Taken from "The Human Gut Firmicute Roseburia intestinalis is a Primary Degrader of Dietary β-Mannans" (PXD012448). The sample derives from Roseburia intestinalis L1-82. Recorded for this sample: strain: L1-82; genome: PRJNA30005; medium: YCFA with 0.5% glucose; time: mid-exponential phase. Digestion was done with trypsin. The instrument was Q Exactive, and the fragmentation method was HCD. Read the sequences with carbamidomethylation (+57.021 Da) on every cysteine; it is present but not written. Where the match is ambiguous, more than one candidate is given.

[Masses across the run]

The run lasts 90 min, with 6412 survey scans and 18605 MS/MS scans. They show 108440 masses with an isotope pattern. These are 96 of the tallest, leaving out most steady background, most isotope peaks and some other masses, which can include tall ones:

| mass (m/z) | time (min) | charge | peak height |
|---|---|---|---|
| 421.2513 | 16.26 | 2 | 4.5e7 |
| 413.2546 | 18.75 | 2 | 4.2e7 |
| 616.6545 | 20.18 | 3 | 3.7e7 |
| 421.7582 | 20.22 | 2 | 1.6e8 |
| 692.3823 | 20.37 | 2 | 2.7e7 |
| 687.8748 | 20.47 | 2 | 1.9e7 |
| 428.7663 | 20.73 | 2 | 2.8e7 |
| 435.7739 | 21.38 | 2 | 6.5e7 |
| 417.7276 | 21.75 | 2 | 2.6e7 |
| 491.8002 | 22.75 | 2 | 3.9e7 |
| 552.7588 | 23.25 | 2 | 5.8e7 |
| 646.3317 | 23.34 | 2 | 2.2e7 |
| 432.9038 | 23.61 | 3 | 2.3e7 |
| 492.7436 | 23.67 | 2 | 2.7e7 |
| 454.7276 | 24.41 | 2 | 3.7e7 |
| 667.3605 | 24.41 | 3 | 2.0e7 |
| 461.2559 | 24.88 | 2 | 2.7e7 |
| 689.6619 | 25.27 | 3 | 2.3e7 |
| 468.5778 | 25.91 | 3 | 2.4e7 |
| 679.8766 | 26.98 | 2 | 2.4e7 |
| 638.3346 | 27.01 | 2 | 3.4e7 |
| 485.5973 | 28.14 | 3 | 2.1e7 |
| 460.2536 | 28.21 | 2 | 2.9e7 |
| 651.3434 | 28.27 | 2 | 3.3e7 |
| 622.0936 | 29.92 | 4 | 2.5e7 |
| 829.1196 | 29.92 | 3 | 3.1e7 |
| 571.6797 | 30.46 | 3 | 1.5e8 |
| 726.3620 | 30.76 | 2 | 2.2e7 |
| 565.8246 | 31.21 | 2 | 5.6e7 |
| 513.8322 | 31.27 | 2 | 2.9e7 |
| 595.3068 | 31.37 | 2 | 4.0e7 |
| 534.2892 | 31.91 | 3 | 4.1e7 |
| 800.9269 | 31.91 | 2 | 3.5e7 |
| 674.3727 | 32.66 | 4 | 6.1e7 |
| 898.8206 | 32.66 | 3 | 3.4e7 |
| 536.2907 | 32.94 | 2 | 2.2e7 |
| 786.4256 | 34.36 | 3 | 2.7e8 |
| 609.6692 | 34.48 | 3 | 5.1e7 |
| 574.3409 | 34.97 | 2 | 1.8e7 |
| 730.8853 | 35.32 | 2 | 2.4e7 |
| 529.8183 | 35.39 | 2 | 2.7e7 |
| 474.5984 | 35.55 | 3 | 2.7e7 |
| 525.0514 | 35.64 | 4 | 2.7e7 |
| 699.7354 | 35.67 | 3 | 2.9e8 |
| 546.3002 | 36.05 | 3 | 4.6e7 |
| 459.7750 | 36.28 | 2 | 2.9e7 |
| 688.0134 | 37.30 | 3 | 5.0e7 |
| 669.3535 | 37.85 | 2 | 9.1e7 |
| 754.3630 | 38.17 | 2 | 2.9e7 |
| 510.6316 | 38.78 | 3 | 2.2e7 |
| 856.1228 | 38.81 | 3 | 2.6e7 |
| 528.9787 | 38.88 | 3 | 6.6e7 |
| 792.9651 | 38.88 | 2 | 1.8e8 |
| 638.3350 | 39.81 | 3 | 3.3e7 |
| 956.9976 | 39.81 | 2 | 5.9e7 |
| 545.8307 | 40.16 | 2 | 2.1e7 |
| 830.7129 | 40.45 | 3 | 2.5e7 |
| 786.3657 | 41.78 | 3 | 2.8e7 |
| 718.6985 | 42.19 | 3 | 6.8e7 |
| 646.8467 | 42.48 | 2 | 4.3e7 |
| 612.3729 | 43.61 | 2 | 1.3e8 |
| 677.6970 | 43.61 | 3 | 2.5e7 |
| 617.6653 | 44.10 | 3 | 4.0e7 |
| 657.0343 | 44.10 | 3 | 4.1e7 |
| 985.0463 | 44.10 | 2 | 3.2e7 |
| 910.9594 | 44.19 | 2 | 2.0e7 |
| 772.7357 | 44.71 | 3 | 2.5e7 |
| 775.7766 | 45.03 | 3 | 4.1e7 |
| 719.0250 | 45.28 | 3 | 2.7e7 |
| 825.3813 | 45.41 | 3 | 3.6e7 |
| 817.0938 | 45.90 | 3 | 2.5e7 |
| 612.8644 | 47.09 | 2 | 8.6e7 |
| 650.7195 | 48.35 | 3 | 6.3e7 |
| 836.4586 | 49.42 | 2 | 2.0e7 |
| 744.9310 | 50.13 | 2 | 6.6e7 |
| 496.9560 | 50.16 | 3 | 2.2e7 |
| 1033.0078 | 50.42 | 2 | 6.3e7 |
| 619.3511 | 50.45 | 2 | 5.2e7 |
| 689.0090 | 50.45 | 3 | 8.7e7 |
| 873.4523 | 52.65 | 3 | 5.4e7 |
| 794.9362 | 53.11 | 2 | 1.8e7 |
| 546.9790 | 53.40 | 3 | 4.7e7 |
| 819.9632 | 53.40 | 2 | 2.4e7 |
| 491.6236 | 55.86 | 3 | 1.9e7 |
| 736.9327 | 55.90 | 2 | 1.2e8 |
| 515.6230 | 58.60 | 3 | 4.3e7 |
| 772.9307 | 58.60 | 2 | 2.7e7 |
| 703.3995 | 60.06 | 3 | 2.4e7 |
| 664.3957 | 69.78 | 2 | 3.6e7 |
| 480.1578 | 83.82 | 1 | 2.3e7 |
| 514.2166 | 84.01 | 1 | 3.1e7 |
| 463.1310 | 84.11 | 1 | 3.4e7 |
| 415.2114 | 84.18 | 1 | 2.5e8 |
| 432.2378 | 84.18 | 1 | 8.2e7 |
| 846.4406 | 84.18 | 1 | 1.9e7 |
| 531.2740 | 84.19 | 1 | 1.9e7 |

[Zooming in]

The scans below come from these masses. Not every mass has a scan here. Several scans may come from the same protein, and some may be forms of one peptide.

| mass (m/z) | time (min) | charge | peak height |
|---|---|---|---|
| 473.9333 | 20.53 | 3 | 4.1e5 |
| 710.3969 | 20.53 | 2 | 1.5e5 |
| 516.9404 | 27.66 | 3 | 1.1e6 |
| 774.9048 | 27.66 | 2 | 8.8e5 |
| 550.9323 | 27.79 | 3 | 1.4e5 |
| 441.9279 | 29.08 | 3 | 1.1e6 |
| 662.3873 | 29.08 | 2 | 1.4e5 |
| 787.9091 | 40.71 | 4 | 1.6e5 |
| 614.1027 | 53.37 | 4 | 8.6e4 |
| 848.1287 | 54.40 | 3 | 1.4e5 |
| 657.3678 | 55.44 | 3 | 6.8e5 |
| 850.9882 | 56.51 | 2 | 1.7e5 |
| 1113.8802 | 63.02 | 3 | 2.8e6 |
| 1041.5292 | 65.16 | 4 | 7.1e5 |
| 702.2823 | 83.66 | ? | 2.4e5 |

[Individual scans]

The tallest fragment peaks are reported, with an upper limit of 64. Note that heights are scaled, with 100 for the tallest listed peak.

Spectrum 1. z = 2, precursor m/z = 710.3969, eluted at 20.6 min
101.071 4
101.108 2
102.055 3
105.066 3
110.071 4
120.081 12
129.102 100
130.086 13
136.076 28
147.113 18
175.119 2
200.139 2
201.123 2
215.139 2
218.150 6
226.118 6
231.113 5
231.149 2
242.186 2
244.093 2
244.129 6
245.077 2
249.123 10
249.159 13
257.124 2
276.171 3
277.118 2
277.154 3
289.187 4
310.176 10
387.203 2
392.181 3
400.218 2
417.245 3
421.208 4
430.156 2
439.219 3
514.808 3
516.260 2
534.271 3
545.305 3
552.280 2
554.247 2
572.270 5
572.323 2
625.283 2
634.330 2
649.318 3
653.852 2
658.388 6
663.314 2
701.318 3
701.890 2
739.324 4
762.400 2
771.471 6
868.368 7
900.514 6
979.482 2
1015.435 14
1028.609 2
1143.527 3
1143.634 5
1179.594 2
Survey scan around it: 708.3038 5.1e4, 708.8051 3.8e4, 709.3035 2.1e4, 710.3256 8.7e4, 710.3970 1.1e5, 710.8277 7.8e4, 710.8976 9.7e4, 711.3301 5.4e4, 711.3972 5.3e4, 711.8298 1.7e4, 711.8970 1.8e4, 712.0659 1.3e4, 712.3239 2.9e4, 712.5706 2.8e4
Possible identities:
  LYDKELLQQAAK 99%
What each peak is:
m/z 101.071: imm. Q
m/z 101.108: imm. K
m/z 102.055: imm. E
m/z 129.102: y1-H2O
m/z 130.086: y1-NH3
m/z 136.076: imm. Y
m/z 147.113: y1
m/z 200.139: y2-H2O
m/z 201.123: y2-NH3
m/z 218.150: y2
m/z 249.159: a2
m/z 277.154: b2
m/z 289.187: y3
m/z 392.181: b3
m/z 400.218: y4-NH3
m/z 417.245: y4
m/z 514.808: y9^2
m/z 545.305: y5
m/z 572.323: y10^2
m/z 649.318: b5
m/z 653.852: y11^2
m/z 658.388: y6
m/z 762.400: b6
m/z 771.471: y7
m/z 900.514: y8
m/z 1028.609: y9
m/z 1143.634: y10
Further peaks fit a co-eluting peptide: EFKFENADEYK (2+, m/z 710.33): b2 277.118, y2 310.176, y3 439.219, b4 552.280, y4 554.247, y5 625.283, y6 739.324, y7 868.368, y8 1015.435, y9 1143.527

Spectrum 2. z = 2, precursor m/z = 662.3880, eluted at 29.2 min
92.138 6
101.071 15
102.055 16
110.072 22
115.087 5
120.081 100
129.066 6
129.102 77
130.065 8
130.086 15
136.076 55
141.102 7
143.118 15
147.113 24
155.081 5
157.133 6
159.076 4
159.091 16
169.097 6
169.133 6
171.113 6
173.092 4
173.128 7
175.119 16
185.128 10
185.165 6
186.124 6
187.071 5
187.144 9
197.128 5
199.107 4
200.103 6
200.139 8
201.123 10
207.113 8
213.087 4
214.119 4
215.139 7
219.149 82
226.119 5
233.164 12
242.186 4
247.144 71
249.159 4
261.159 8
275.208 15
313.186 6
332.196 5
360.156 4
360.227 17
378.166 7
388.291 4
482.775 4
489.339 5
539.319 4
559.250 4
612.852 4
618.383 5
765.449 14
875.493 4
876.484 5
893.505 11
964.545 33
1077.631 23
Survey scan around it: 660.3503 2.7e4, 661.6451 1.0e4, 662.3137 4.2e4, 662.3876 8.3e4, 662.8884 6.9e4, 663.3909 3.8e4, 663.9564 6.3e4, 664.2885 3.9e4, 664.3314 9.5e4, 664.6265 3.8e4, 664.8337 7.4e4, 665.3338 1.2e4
Possible identities:
  VFLAQFETIKK 99%
What each peak is:
m/z 101.071: imm. Q
m/z 102.055: imm. E
m/z 120.081: imm. F
m/z 129.102: y1-H2O
m/z 130.086: y1-NH3
m/z 147.113: y1
m/z 157.133: LA-CO internal
m/z 185.128: LA internal
m/z 187.144: TI-CO internal
m/z 197.128: TI-H2O internal
m/z 200.103: AQ internal
m/z 215.139: TI internal
m/z 219.149: a2
m/z 233.164: FL-CO internal
m/z 242.186: IK internal
m/z 247.144: b2
m/z 261.159: FL internal
m/z 275.208: y2
m/z 313.186: LAQ internal
m/z 332.196: FLA internal
m/z 360.156: FET-H2O internal
m/z 360.227: b3
m/z 378.166: FET internal
m/z 388.291: y3
m/z 482.775: y8^2
m/z 489.339: y4
m/z 539.319: y9^2
m/z 612.852: y10^2
m/z 618.383: y5
m/z 765.449: y6
m/z 875.493: y7-H2O
m/z 876.484: y7-NH3
m/z 893.505: y7
m/z 964.545: y8
m/z 1077.631: y9

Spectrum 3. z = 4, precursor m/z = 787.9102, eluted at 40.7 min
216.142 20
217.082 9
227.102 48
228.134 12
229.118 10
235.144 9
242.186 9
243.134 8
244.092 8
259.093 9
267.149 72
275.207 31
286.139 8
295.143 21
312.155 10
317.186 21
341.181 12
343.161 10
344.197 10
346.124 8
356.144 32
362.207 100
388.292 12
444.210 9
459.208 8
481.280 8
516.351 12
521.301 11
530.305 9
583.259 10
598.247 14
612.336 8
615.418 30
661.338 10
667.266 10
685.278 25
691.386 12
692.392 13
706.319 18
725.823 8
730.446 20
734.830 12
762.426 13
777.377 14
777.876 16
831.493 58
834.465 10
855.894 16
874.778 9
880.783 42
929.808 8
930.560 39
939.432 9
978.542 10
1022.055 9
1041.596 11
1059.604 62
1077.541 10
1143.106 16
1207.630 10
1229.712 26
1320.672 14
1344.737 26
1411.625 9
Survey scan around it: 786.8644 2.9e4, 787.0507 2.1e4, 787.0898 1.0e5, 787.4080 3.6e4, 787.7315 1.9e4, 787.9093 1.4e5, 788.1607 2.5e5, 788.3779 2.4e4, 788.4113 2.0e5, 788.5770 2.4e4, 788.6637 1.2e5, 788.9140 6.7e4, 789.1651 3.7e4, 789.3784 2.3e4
Possible identities:
  TLFFPEEGGQSPDKGTIDGIEVTDVQIKK 99%
What each peak is:
m/z 217.082: TD internal
m/z 227.102: PE internal
m/z 228.134: VQ internal
m/z 229.118: ID internal
m/z 242.186: IK internal
m/z 243.134: IE internal
m/z 244.092: EGG internal
m/z 259.093: EE internal
m/z 267.149: FF-CO internal
m/z 275.207: y2
m/z 286.139: IDG internal
m/z 295.143: FF internal
m/z 341.181: PDK internal
m/z 343.161: DVQ internal
m/z 344.197: b3-H2O
m/z 356.144: PEE internal
m/z 362.207: b3
m/z 388.292: y3
m/z 444.210: TDVQ internal
m/z 516.351: y4
m/z 521.301: y9-H2O^2
m/z 530.305: y9^2
m/z 598.247: PEEGGQ internal
m/z 612.336: PDKGTI internal
m/z 615.418: y5
m/z 730.446: y6
m/z 831.493: y7
m/z 880.783: y25^3
m/z 929.808: y26^3
m/z 930.560: y8
m/z 978.542: y18^2
m/z 1022.055: y19^2
m/z 1041.596: y9-H2O
m/z 1059.604: y9
m/z 1143.106: y22^2
m/z 1207.630: y23^2
m/z 1229.712: y11
m/z 1320.672: y25^2
m/z 1344.737: y12

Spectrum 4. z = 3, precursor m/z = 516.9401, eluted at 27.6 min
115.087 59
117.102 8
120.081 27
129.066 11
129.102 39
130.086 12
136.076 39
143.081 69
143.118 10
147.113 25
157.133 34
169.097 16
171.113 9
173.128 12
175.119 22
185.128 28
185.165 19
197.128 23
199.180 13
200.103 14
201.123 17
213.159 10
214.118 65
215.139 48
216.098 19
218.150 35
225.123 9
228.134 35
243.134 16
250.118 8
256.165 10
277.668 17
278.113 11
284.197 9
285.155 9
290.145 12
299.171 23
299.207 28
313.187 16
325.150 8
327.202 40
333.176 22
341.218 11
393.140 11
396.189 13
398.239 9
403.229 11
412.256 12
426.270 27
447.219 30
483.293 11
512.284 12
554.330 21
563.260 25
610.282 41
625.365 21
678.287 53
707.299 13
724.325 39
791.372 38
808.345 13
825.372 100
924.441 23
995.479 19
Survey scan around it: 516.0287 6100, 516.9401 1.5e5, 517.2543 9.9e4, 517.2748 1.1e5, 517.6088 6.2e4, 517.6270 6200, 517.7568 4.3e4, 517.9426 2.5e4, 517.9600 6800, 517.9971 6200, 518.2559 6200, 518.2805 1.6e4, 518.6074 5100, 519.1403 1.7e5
Possible identities:
  AAAIVQAVTNYNDAK 99%
What each peak is:
m/z 115.087: a2
m/z 129.102: y1-H2O
m/z 130.086: y1-NH3
m/z 136.076: imm. Y
m/z 143.081: b2
m/z 143.118: AV-CO internal
m/z 147.113: y1
m/z 157.133: AI-CO internal
m/z 171.113: AV internal
m/z 185.128: AI internal
m/z 185.165: IV-CO internal
m/z 200.103: QA internal
m/z 201.123: y2-NH3
m/z 213.159: IV internal
m/z 214.118: b3
m/z 216.098: TN internal
m/z 218.150: y2
m/z 228.134: VQ internal
m/z 250.118: NY-CO internal
m/z 256.165: AAI internal
m/z 278.113: NY internal
m/z 284.197: AIV internal
m/z 299.171: VQA internal
m/z 299.207: a4
m/z 327.202: b4
m/z 333.176: y3
m/z 341.218: IVQ internal
m/z 393.140: YND internal
m/z 398.239: VQAV internal
m/z 412.256: AIVQ internal
m/z 426.270: b5
m/z 447.219: y4
m/z 554.330: b6
m/z 610.282: y5
m/z 625.365: b7
m/z 707.299: y6-NH3
m/z 724.325: y6
m/z 808.345: y7-NH3
m/z 825.372: y7
m/z 924.441: y8
m/z 995.479: y9

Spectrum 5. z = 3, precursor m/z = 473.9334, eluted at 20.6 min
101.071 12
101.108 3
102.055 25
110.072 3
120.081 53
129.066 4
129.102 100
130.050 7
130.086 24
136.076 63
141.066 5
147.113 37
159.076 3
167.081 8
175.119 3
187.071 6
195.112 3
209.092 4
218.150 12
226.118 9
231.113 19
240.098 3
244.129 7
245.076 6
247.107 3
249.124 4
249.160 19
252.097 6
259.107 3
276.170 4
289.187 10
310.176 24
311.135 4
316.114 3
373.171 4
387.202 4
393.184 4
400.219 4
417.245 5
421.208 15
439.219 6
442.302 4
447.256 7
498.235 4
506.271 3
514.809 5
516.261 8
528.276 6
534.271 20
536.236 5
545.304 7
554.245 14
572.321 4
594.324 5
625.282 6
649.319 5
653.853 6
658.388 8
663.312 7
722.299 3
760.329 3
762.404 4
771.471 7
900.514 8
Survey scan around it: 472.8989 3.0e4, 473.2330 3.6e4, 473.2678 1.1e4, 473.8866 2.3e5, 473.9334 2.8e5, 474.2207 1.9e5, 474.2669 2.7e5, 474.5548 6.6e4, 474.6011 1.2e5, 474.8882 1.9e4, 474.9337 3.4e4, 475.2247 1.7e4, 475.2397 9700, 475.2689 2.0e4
The same neutral mass as scan 1, at another charge and at about the same time. The peaks in common include that scan's y4, y5, y6, y7, y8, y9^2, y10^2 and y11^2.
Possible identities:
  LYDKELLQQAAK 99%
What each peak is:
m/z 101.071: imm. Q
m/z 101.108: imm. K
m/z 102.055: imm. E
m/z 129.102: y1-H2O
m/z 130.086: y1-NH3
m/z 136.076: imm. Y
m/z 147.113: y1
m/z 218.150: y2
m/z 249.160: a2
m/z 289.187: y3
m/z 373.171: DKE internal
m/z 400.219: y4-NH3
m/z 417.245: y4
m/z 514.809: y9^2
m/z 528.276: y5-NH3
m/z 536.236: YDKE internal
m/z 545.304: y5
m/z 572.321: y10^2
m/z 649.319: b5
m/z 653.853: y11^2
m/z 658.388: y6
m/z 762.404: b6
m/z 771.471: y7
m/z 900.514: y8

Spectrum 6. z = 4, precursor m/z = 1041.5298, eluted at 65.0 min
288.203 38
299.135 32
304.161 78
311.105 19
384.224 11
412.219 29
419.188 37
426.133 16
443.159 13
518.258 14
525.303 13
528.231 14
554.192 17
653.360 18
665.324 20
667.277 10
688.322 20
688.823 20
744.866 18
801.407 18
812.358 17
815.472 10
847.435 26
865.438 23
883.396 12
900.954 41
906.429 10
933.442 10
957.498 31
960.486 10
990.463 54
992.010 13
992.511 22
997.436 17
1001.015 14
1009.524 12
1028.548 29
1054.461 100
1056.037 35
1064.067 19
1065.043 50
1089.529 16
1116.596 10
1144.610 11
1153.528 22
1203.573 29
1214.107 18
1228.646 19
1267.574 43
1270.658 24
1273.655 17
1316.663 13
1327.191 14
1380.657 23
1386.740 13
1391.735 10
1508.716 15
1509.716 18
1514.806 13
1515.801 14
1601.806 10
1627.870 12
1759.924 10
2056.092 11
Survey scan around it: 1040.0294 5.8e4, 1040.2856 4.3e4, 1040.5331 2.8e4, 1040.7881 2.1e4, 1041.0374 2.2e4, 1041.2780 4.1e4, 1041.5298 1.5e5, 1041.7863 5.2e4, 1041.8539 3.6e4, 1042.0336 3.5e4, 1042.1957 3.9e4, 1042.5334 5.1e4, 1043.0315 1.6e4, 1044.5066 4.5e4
Possible identities: no peptide assigned

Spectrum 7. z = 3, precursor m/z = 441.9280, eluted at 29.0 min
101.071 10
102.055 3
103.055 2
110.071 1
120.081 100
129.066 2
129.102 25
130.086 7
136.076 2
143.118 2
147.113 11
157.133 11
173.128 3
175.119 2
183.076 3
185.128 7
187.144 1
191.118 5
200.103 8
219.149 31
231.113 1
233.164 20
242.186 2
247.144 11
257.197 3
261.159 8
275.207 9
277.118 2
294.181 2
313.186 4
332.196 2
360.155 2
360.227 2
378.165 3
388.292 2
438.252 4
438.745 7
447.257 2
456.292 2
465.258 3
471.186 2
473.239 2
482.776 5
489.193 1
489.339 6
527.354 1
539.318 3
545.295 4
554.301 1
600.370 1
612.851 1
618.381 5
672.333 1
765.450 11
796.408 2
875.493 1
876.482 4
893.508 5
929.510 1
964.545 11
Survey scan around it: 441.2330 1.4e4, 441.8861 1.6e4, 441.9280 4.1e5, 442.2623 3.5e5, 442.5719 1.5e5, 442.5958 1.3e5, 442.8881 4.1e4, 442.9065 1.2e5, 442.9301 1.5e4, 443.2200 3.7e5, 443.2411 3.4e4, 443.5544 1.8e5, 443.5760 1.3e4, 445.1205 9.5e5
Same neutral mass as scan 2, at another charge and at about the same time. Shared peaks include scan 2's y4, y5, y6, y7, y8, y8^2, y9^2 and y10^2.
Possible identities:
  VFLAQFETIKK 99%
What each peak is:
m/z 101.071: imm. Q
m/z 102.055: imm. E
m/z 120.081: imm. F
m/z 129.102: y1-H2O
m/z 130.086: y1-NH3
m/z 147.113: y1
m/z 157.133: LA-CO internal
m/z 185.128: LA internal
m/z 200.103: AQ internal
m/z 219.149: a2
m/z 233.164: FL-CO internal
m/z 242.186: IK internal
m/z 247.144: b2
m/z 257.197: y2-H2O
m/z 261.159: FL internal
m/z 275.207: y2
m/z 277.118: FE internal
m/z 313.186: LAQ internal
m/z 332.196: FLA internal
m/z 360.155: FET-H2O internal
m/z 360.227: b3
m/z 378.165: FET internal
m/z 388.292: y3
m/z 438.252: y7-H2O^2
m/z 438.745: y7-NH3^2
m/z 447.257: y7^2
m/z 482.776: y8^2
m/z 489.339: y4
m/z 539.318: y9^2
m/z 600.370: y5-H2O
m/z 612.851: y10^2
m/z 618.381: y5
m/z 765.450: y6
m/z 875.493: y7-H2O
m/z 876.482: y7-NH3
m/z 893.508: y7
m/z 964.545: y8

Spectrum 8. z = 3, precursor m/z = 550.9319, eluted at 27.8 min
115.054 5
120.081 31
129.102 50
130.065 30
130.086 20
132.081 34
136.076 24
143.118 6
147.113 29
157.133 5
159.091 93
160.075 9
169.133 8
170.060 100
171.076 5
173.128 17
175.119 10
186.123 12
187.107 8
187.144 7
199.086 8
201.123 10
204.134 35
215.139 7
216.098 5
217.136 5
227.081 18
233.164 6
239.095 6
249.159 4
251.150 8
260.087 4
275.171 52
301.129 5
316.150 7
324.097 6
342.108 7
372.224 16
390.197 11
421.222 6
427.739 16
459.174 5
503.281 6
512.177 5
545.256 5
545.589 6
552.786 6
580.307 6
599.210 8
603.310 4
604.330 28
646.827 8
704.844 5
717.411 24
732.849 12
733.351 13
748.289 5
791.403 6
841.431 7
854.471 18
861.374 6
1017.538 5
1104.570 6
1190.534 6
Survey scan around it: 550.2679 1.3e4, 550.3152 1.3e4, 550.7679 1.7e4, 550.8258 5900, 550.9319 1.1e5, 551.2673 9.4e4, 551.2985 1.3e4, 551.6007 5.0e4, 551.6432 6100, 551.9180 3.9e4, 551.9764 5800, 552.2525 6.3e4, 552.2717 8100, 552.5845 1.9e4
Possible identities:
  WGDSTSYHLTLDAGK 99%
What each peak is:
m/z 129.102: y1-H2O
m/z 130.086: y1-NH3
m/z 136.076: imm. Y
m/z 147.113: y1
m/z 159.091: imm. W
m/z 186.123: y2-H2O
m/z 187.107: y2-NH3
m/z 187.144: LT-CO internal
m/z 204.134: y2
m/z 215.139: LT internal
m/z 251.150: HL internal
m/z 260.087: GDS internal
m/z 275.171: y3
m/z 301.129: YH internal
m/z 390.197: y4
m/z 427.739: y8^2
m/z 503.281: y5
m/z 545.256: precursor-NH3^3
m/z 545.589: precursor-NH3^3 M+1
m/z 552.786: y10^2
m/z 603.310: y11^2
m/z 604.330: y6
m/z 646.827: y12^2
m/z 717.411: y7
m/z 732.849: y14^2
m/z 733.351: y14^2 M+1
m/z 854.471: y8
m/z 1017.538: y9
m/z 1104.570: y10

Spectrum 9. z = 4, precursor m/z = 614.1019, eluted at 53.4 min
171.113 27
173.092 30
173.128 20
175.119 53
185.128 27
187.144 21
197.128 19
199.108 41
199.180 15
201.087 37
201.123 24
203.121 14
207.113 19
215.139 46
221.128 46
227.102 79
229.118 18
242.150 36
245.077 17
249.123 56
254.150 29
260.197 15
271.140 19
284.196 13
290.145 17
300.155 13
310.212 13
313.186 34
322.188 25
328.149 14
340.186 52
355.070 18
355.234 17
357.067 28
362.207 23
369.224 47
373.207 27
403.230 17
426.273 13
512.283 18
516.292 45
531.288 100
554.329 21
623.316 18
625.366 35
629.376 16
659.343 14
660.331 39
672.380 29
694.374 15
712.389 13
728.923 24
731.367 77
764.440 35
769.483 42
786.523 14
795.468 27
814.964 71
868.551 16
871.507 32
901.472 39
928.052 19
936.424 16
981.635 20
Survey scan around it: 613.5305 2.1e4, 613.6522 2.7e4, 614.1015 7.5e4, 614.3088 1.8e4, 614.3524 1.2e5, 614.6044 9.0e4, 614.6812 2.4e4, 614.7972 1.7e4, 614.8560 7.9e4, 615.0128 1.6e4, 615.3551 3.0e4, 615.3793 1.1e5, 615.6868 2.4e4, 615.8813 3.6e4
Possible identities:
  ASLTPEIITALDEALEKRELIK 90%
What each peak is:
m/z 187.144: y3^2
m/z 254.150: b3-H2O
m/z 260.197: y2
m/z 300.155: ALD internal
m/z 328.149: TPE internal
m/z 340.186: PEI internal
m/z 373.207: b4
m/z 672.380: y11^2
m/z 694.374: b19^3
m/z 712.389: b7
m/z 728.923: y12^2
m/z 764.440: y13^2
m/z 786.523: y6
m/z 814.964: y14^2
m/z 871.507: y15^2
m/z 928.052: y16^2

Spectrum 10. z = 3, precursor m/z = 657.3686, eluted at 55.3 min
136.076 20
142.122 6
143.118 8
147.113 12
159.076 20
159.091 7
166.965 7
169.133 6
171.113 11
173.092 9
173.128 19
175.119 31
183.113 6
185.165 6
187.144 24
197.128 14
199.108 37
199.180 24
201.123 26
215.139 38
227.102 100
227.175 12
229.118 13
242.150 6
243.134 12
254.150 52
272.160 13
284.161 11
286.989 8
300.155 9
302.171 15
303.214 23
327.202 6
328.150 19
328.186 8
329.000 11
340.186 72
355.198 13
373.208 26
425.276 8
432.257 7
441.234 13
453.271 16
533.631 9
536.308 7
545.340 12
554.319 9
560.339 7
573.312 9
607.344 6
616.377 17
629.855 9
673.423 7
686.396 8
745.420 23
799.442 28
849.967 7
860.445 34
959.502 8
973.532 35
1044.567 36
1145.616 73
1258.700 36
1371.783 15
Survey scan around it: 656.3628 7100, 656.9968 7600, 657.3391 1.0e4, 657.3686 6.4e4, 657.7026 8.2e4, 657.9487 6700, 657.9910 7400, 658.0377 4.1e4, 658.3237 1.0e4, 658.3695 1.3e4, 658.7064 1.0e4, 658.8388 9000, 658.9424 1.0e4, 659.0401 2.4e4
Relative to scan 9, the neutral mass is about 483.29 Da lighter. Recurring here: scan 9's b4. Shifted by that mass, divided by the ion's charge: that scan's y14^2 to 573.312 (y10^2 here), y15^2 to 629.855 (y11^2 here), y16^2 to 686.396 (y12^2 here).
Possible identities:
  ASLTPEIITALDEALEKR 99%
What each peak is:
m/z 159.076: b2
m/z 171.113: TP-CO internal
m/z 173.092: TA internal
m/z 173.128: SL-CO internal
m/z 175.119: y1
m/z 183.113: SL-H2O internal
m/z 187.144: LT-CO internal
m/z 197.128: LT-H2O internal
m/z 199.108: TP internal
m/z 199.180: II-CO internal
m/z 201.123: SL internal
m/z 215.139: LT internal
m/z 227.102: PE internal
m/z 227.175: II internal
m/z 229.118: LD internal
m/z 243.134: EI internal
m/z 254.150: b3-H2O
m/z 272.160: b3
m/z 284.161: SLT-H2O internal
m/z 300.155: ALD internal
m/z 302.171: SLT internal
m/z 303.214: y2
m/z 328.150: TPE internal
m/z 340.186: PEI internal
m/z 355.198: b4-H2O
m/z 373.208: b4
m/z 432.257: y3
m/z 441.234: LTPE internal
m/z 453.271: PEII internal
m/z 545.340: y4
m/z 554.319: PEIIT internal
m/z 573.312: y10^2
m/z 616.377: y5
m/z 629.855: y11^2
m/z 686.396: y12^2
m/z 745.420: y6
m/z 799.442: y14^2
m/z 849.967: y15^2
m/z 860.445: y7
m/z 973.532: y8
m/z 1044.567: y9
m/z 1145.616: y10
m/z 1258.700: y11
m/z 1371.783: y12

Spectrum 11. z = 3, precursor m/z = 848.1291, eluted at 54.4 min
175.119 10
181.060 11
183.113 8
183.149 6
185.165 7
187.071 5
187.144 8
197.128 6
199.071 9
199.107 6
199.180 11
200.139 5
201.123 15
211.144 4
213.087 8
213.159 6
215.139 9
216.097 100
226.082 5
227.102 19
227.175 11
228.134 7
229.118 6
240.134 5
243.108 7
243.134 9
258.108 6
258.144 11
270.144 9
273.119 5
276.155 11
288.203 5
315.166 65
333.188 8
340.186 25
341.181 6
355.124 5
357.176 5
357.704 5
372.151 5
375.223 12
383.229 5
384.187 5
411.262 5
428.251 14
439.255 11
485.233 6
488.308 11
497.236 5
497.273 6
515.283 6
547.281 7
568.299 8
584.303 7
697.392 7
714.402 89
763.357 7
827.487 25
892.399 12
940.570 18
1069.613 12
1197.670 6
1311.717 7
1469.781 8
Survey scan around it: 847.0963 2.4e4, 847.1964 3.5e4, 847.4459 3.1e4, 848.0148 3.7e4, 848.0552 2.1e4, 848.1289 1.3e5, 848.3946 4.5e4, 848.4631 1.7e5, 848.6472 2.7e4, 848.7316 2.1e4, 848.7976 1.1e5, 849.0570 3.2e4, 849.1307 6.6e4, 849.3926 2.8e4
Possible identities:
  SQVISSISGTLSANQELLPELVEK 99%
What each peak is:
m/z 183.113: IS-H2O internal
m/z 183.149: LP-CO internal
m/z 185.165: VI-CO internal
m/z 187.144: TL-CO internal
m/z 197.128: TL-H2O internal
m/z 199.071: b2-NH3
m/z 199.107: PE-CO internal
m/z 199.180: LL-CO internal
m/z 200.139: QV-CO internal
m/z 201.123: IS internal
m/z 211.144: LP internal
m/z 213.159: VI internal
m/z 215.139: TL internal
m/z 216.097: b2
m/z 227.102: PE internal
m/z 227.175: LL internal
m/z 228.134: QV internal
m/z 229.118: VE internal
m/z 243.108: NQ internal
m/z 243.134: EL internal
m/z 258.108: QE internal
m/z 258.144: y2-H2O
m/z 273.119: SAN internal
m/z 276.155: y2
m/z 315.166: b3
m/z 340.186: LPE internal
m/z 357.704: y6^2
m/z 372.151: NQE internal
m/z 375.223: y3
m/z 428.251: b4
m/z 439.255: PELV internal
m/z 485.233: NQEL internal
m/z 488.308: y4
m/z 497.273: b5-H2O
m/z 515.283: b5
m/z 568.299: PELVE internal
m/z 584.303: b6-H2O
m/z 697.392: b7-H2O
m/z 714.402: y6
m/z 827.487: y7
m/z 940.570: y8
m/z 1069.613: y9
m/z 1197.670: y10
m/z 1311.717: y11
m/z 1469.781: y13

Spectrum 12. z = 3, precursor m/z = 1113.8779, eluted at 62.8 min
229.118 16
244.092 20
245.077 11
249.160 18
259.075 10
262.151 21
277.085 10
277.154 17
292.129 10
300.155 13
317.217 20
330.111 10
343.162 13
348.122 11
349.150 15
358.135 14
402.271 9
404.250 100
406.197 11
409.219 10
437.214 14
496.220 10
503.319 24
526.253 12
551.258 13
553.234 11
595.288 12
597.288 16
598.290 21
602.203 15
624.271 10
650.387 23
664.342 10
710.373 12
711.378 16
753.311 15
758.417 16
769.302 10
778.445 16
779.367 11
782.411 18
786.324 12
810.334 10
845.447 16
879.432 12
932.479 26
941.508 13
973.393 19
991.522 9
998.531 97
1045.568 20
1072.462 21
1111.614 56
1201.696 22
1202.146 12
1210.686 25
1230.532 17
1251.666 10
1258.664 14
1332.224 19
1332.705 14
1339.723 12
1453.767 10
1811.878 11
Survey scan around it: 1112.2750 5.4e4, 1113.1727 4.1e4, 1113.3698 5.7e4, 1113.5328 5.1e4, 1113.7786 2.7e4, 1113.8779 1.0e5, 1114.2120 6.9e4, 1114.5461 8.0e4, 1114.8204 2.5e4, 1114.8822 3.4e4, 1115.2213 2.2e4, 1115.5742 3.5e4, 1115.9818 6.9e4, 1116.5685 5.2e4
Possible identities: no reliable match
Part of the spectrum fits: YLEM[Oxidation]AEGYVTGIALDENNEVIGYQFVSLGK (3+, m/z 1113.55): b2 277.154, y3 317.217, y4 404.250, b3 406.197, y5 503.319, b4 553.234, b5 624.271, y6 650.387, b6 753.311, y7 778.445, b7 810.334, y8 941.508, b8 973.393, y9 998.531, b9 1072.462, y10 1111.614, y11 1210.686, b11 1230.532, y12 1339.723, y13 1453.767, y16 1811.878

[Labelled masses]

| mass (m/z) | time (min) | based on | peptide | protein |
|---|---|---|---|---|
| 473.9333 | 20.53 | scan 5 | LYDKELLQQAAK | Cytidylate kinase (C7GEB5) |
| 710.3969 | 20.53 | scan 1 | LYDKELLQQAAK | Cytidylate kinase (C7GEB5) |
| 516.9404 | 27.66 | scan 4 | AAAIVQAVTNYNDAK | pdxS |
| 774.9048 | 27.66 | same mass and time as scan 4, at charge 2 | AAAIVQAVTNYNDAK | pdxS |
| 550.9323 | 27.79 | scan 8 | WGDSTSYHLTLDAGK | Cytidylate kinase (C7GEB5) |
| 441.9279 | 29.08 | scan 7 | VFLAQFETIKK | Cytidylate kinase (C7GEB5) |
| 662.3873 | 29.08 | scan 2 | VFLAQFETIKK | Cytidylate kinase (C7GEB5) |
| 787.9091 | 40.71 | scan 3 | TLFFPEEGGQSPDKGTIDGIEVTDVQIKK | Alanine--tRNA ligase (C7GF26) |
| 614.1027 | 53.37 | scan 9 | ASLTPEIITALDEALEKRELIK | RNA-binding protein, YhbY family (C7G7T3) |
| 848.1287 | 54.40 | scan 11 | SQVISSISGTLSANQELLPELVEK | Alanine--tRNA ligase (C7GF26) |
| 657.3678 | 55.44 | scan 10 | ASLTPEIITALDEALEKR | RNA-binding protein, YhbY family (C7G7T3) |
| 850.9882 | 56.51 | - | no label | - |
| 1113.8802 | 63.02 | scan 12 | no label | - |
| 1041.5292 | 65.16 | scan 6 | no label | - |
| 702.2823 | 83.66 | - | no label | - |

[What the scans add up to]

- Scans 1, 2, 5, 7 and 8: 3 peptides of Cytidylate kinase (cmk_3, C7GEB5). These scans cover residues 31-42, 90-100 and 174-188 of its 209 residues.
- Scans 3 and 11: 2 peptides of Alanine--tRNA ligase (alaS_2, C7GF26). These scans cover residues 40-68 and 241-264 of its 385 residues.
- Scans 9 and 10: 2 peptides of RNA-binding protein, YhbY family (ROSINTL182_05957, C7G7T3). These scans cover residues 39-60 of its 110 residues.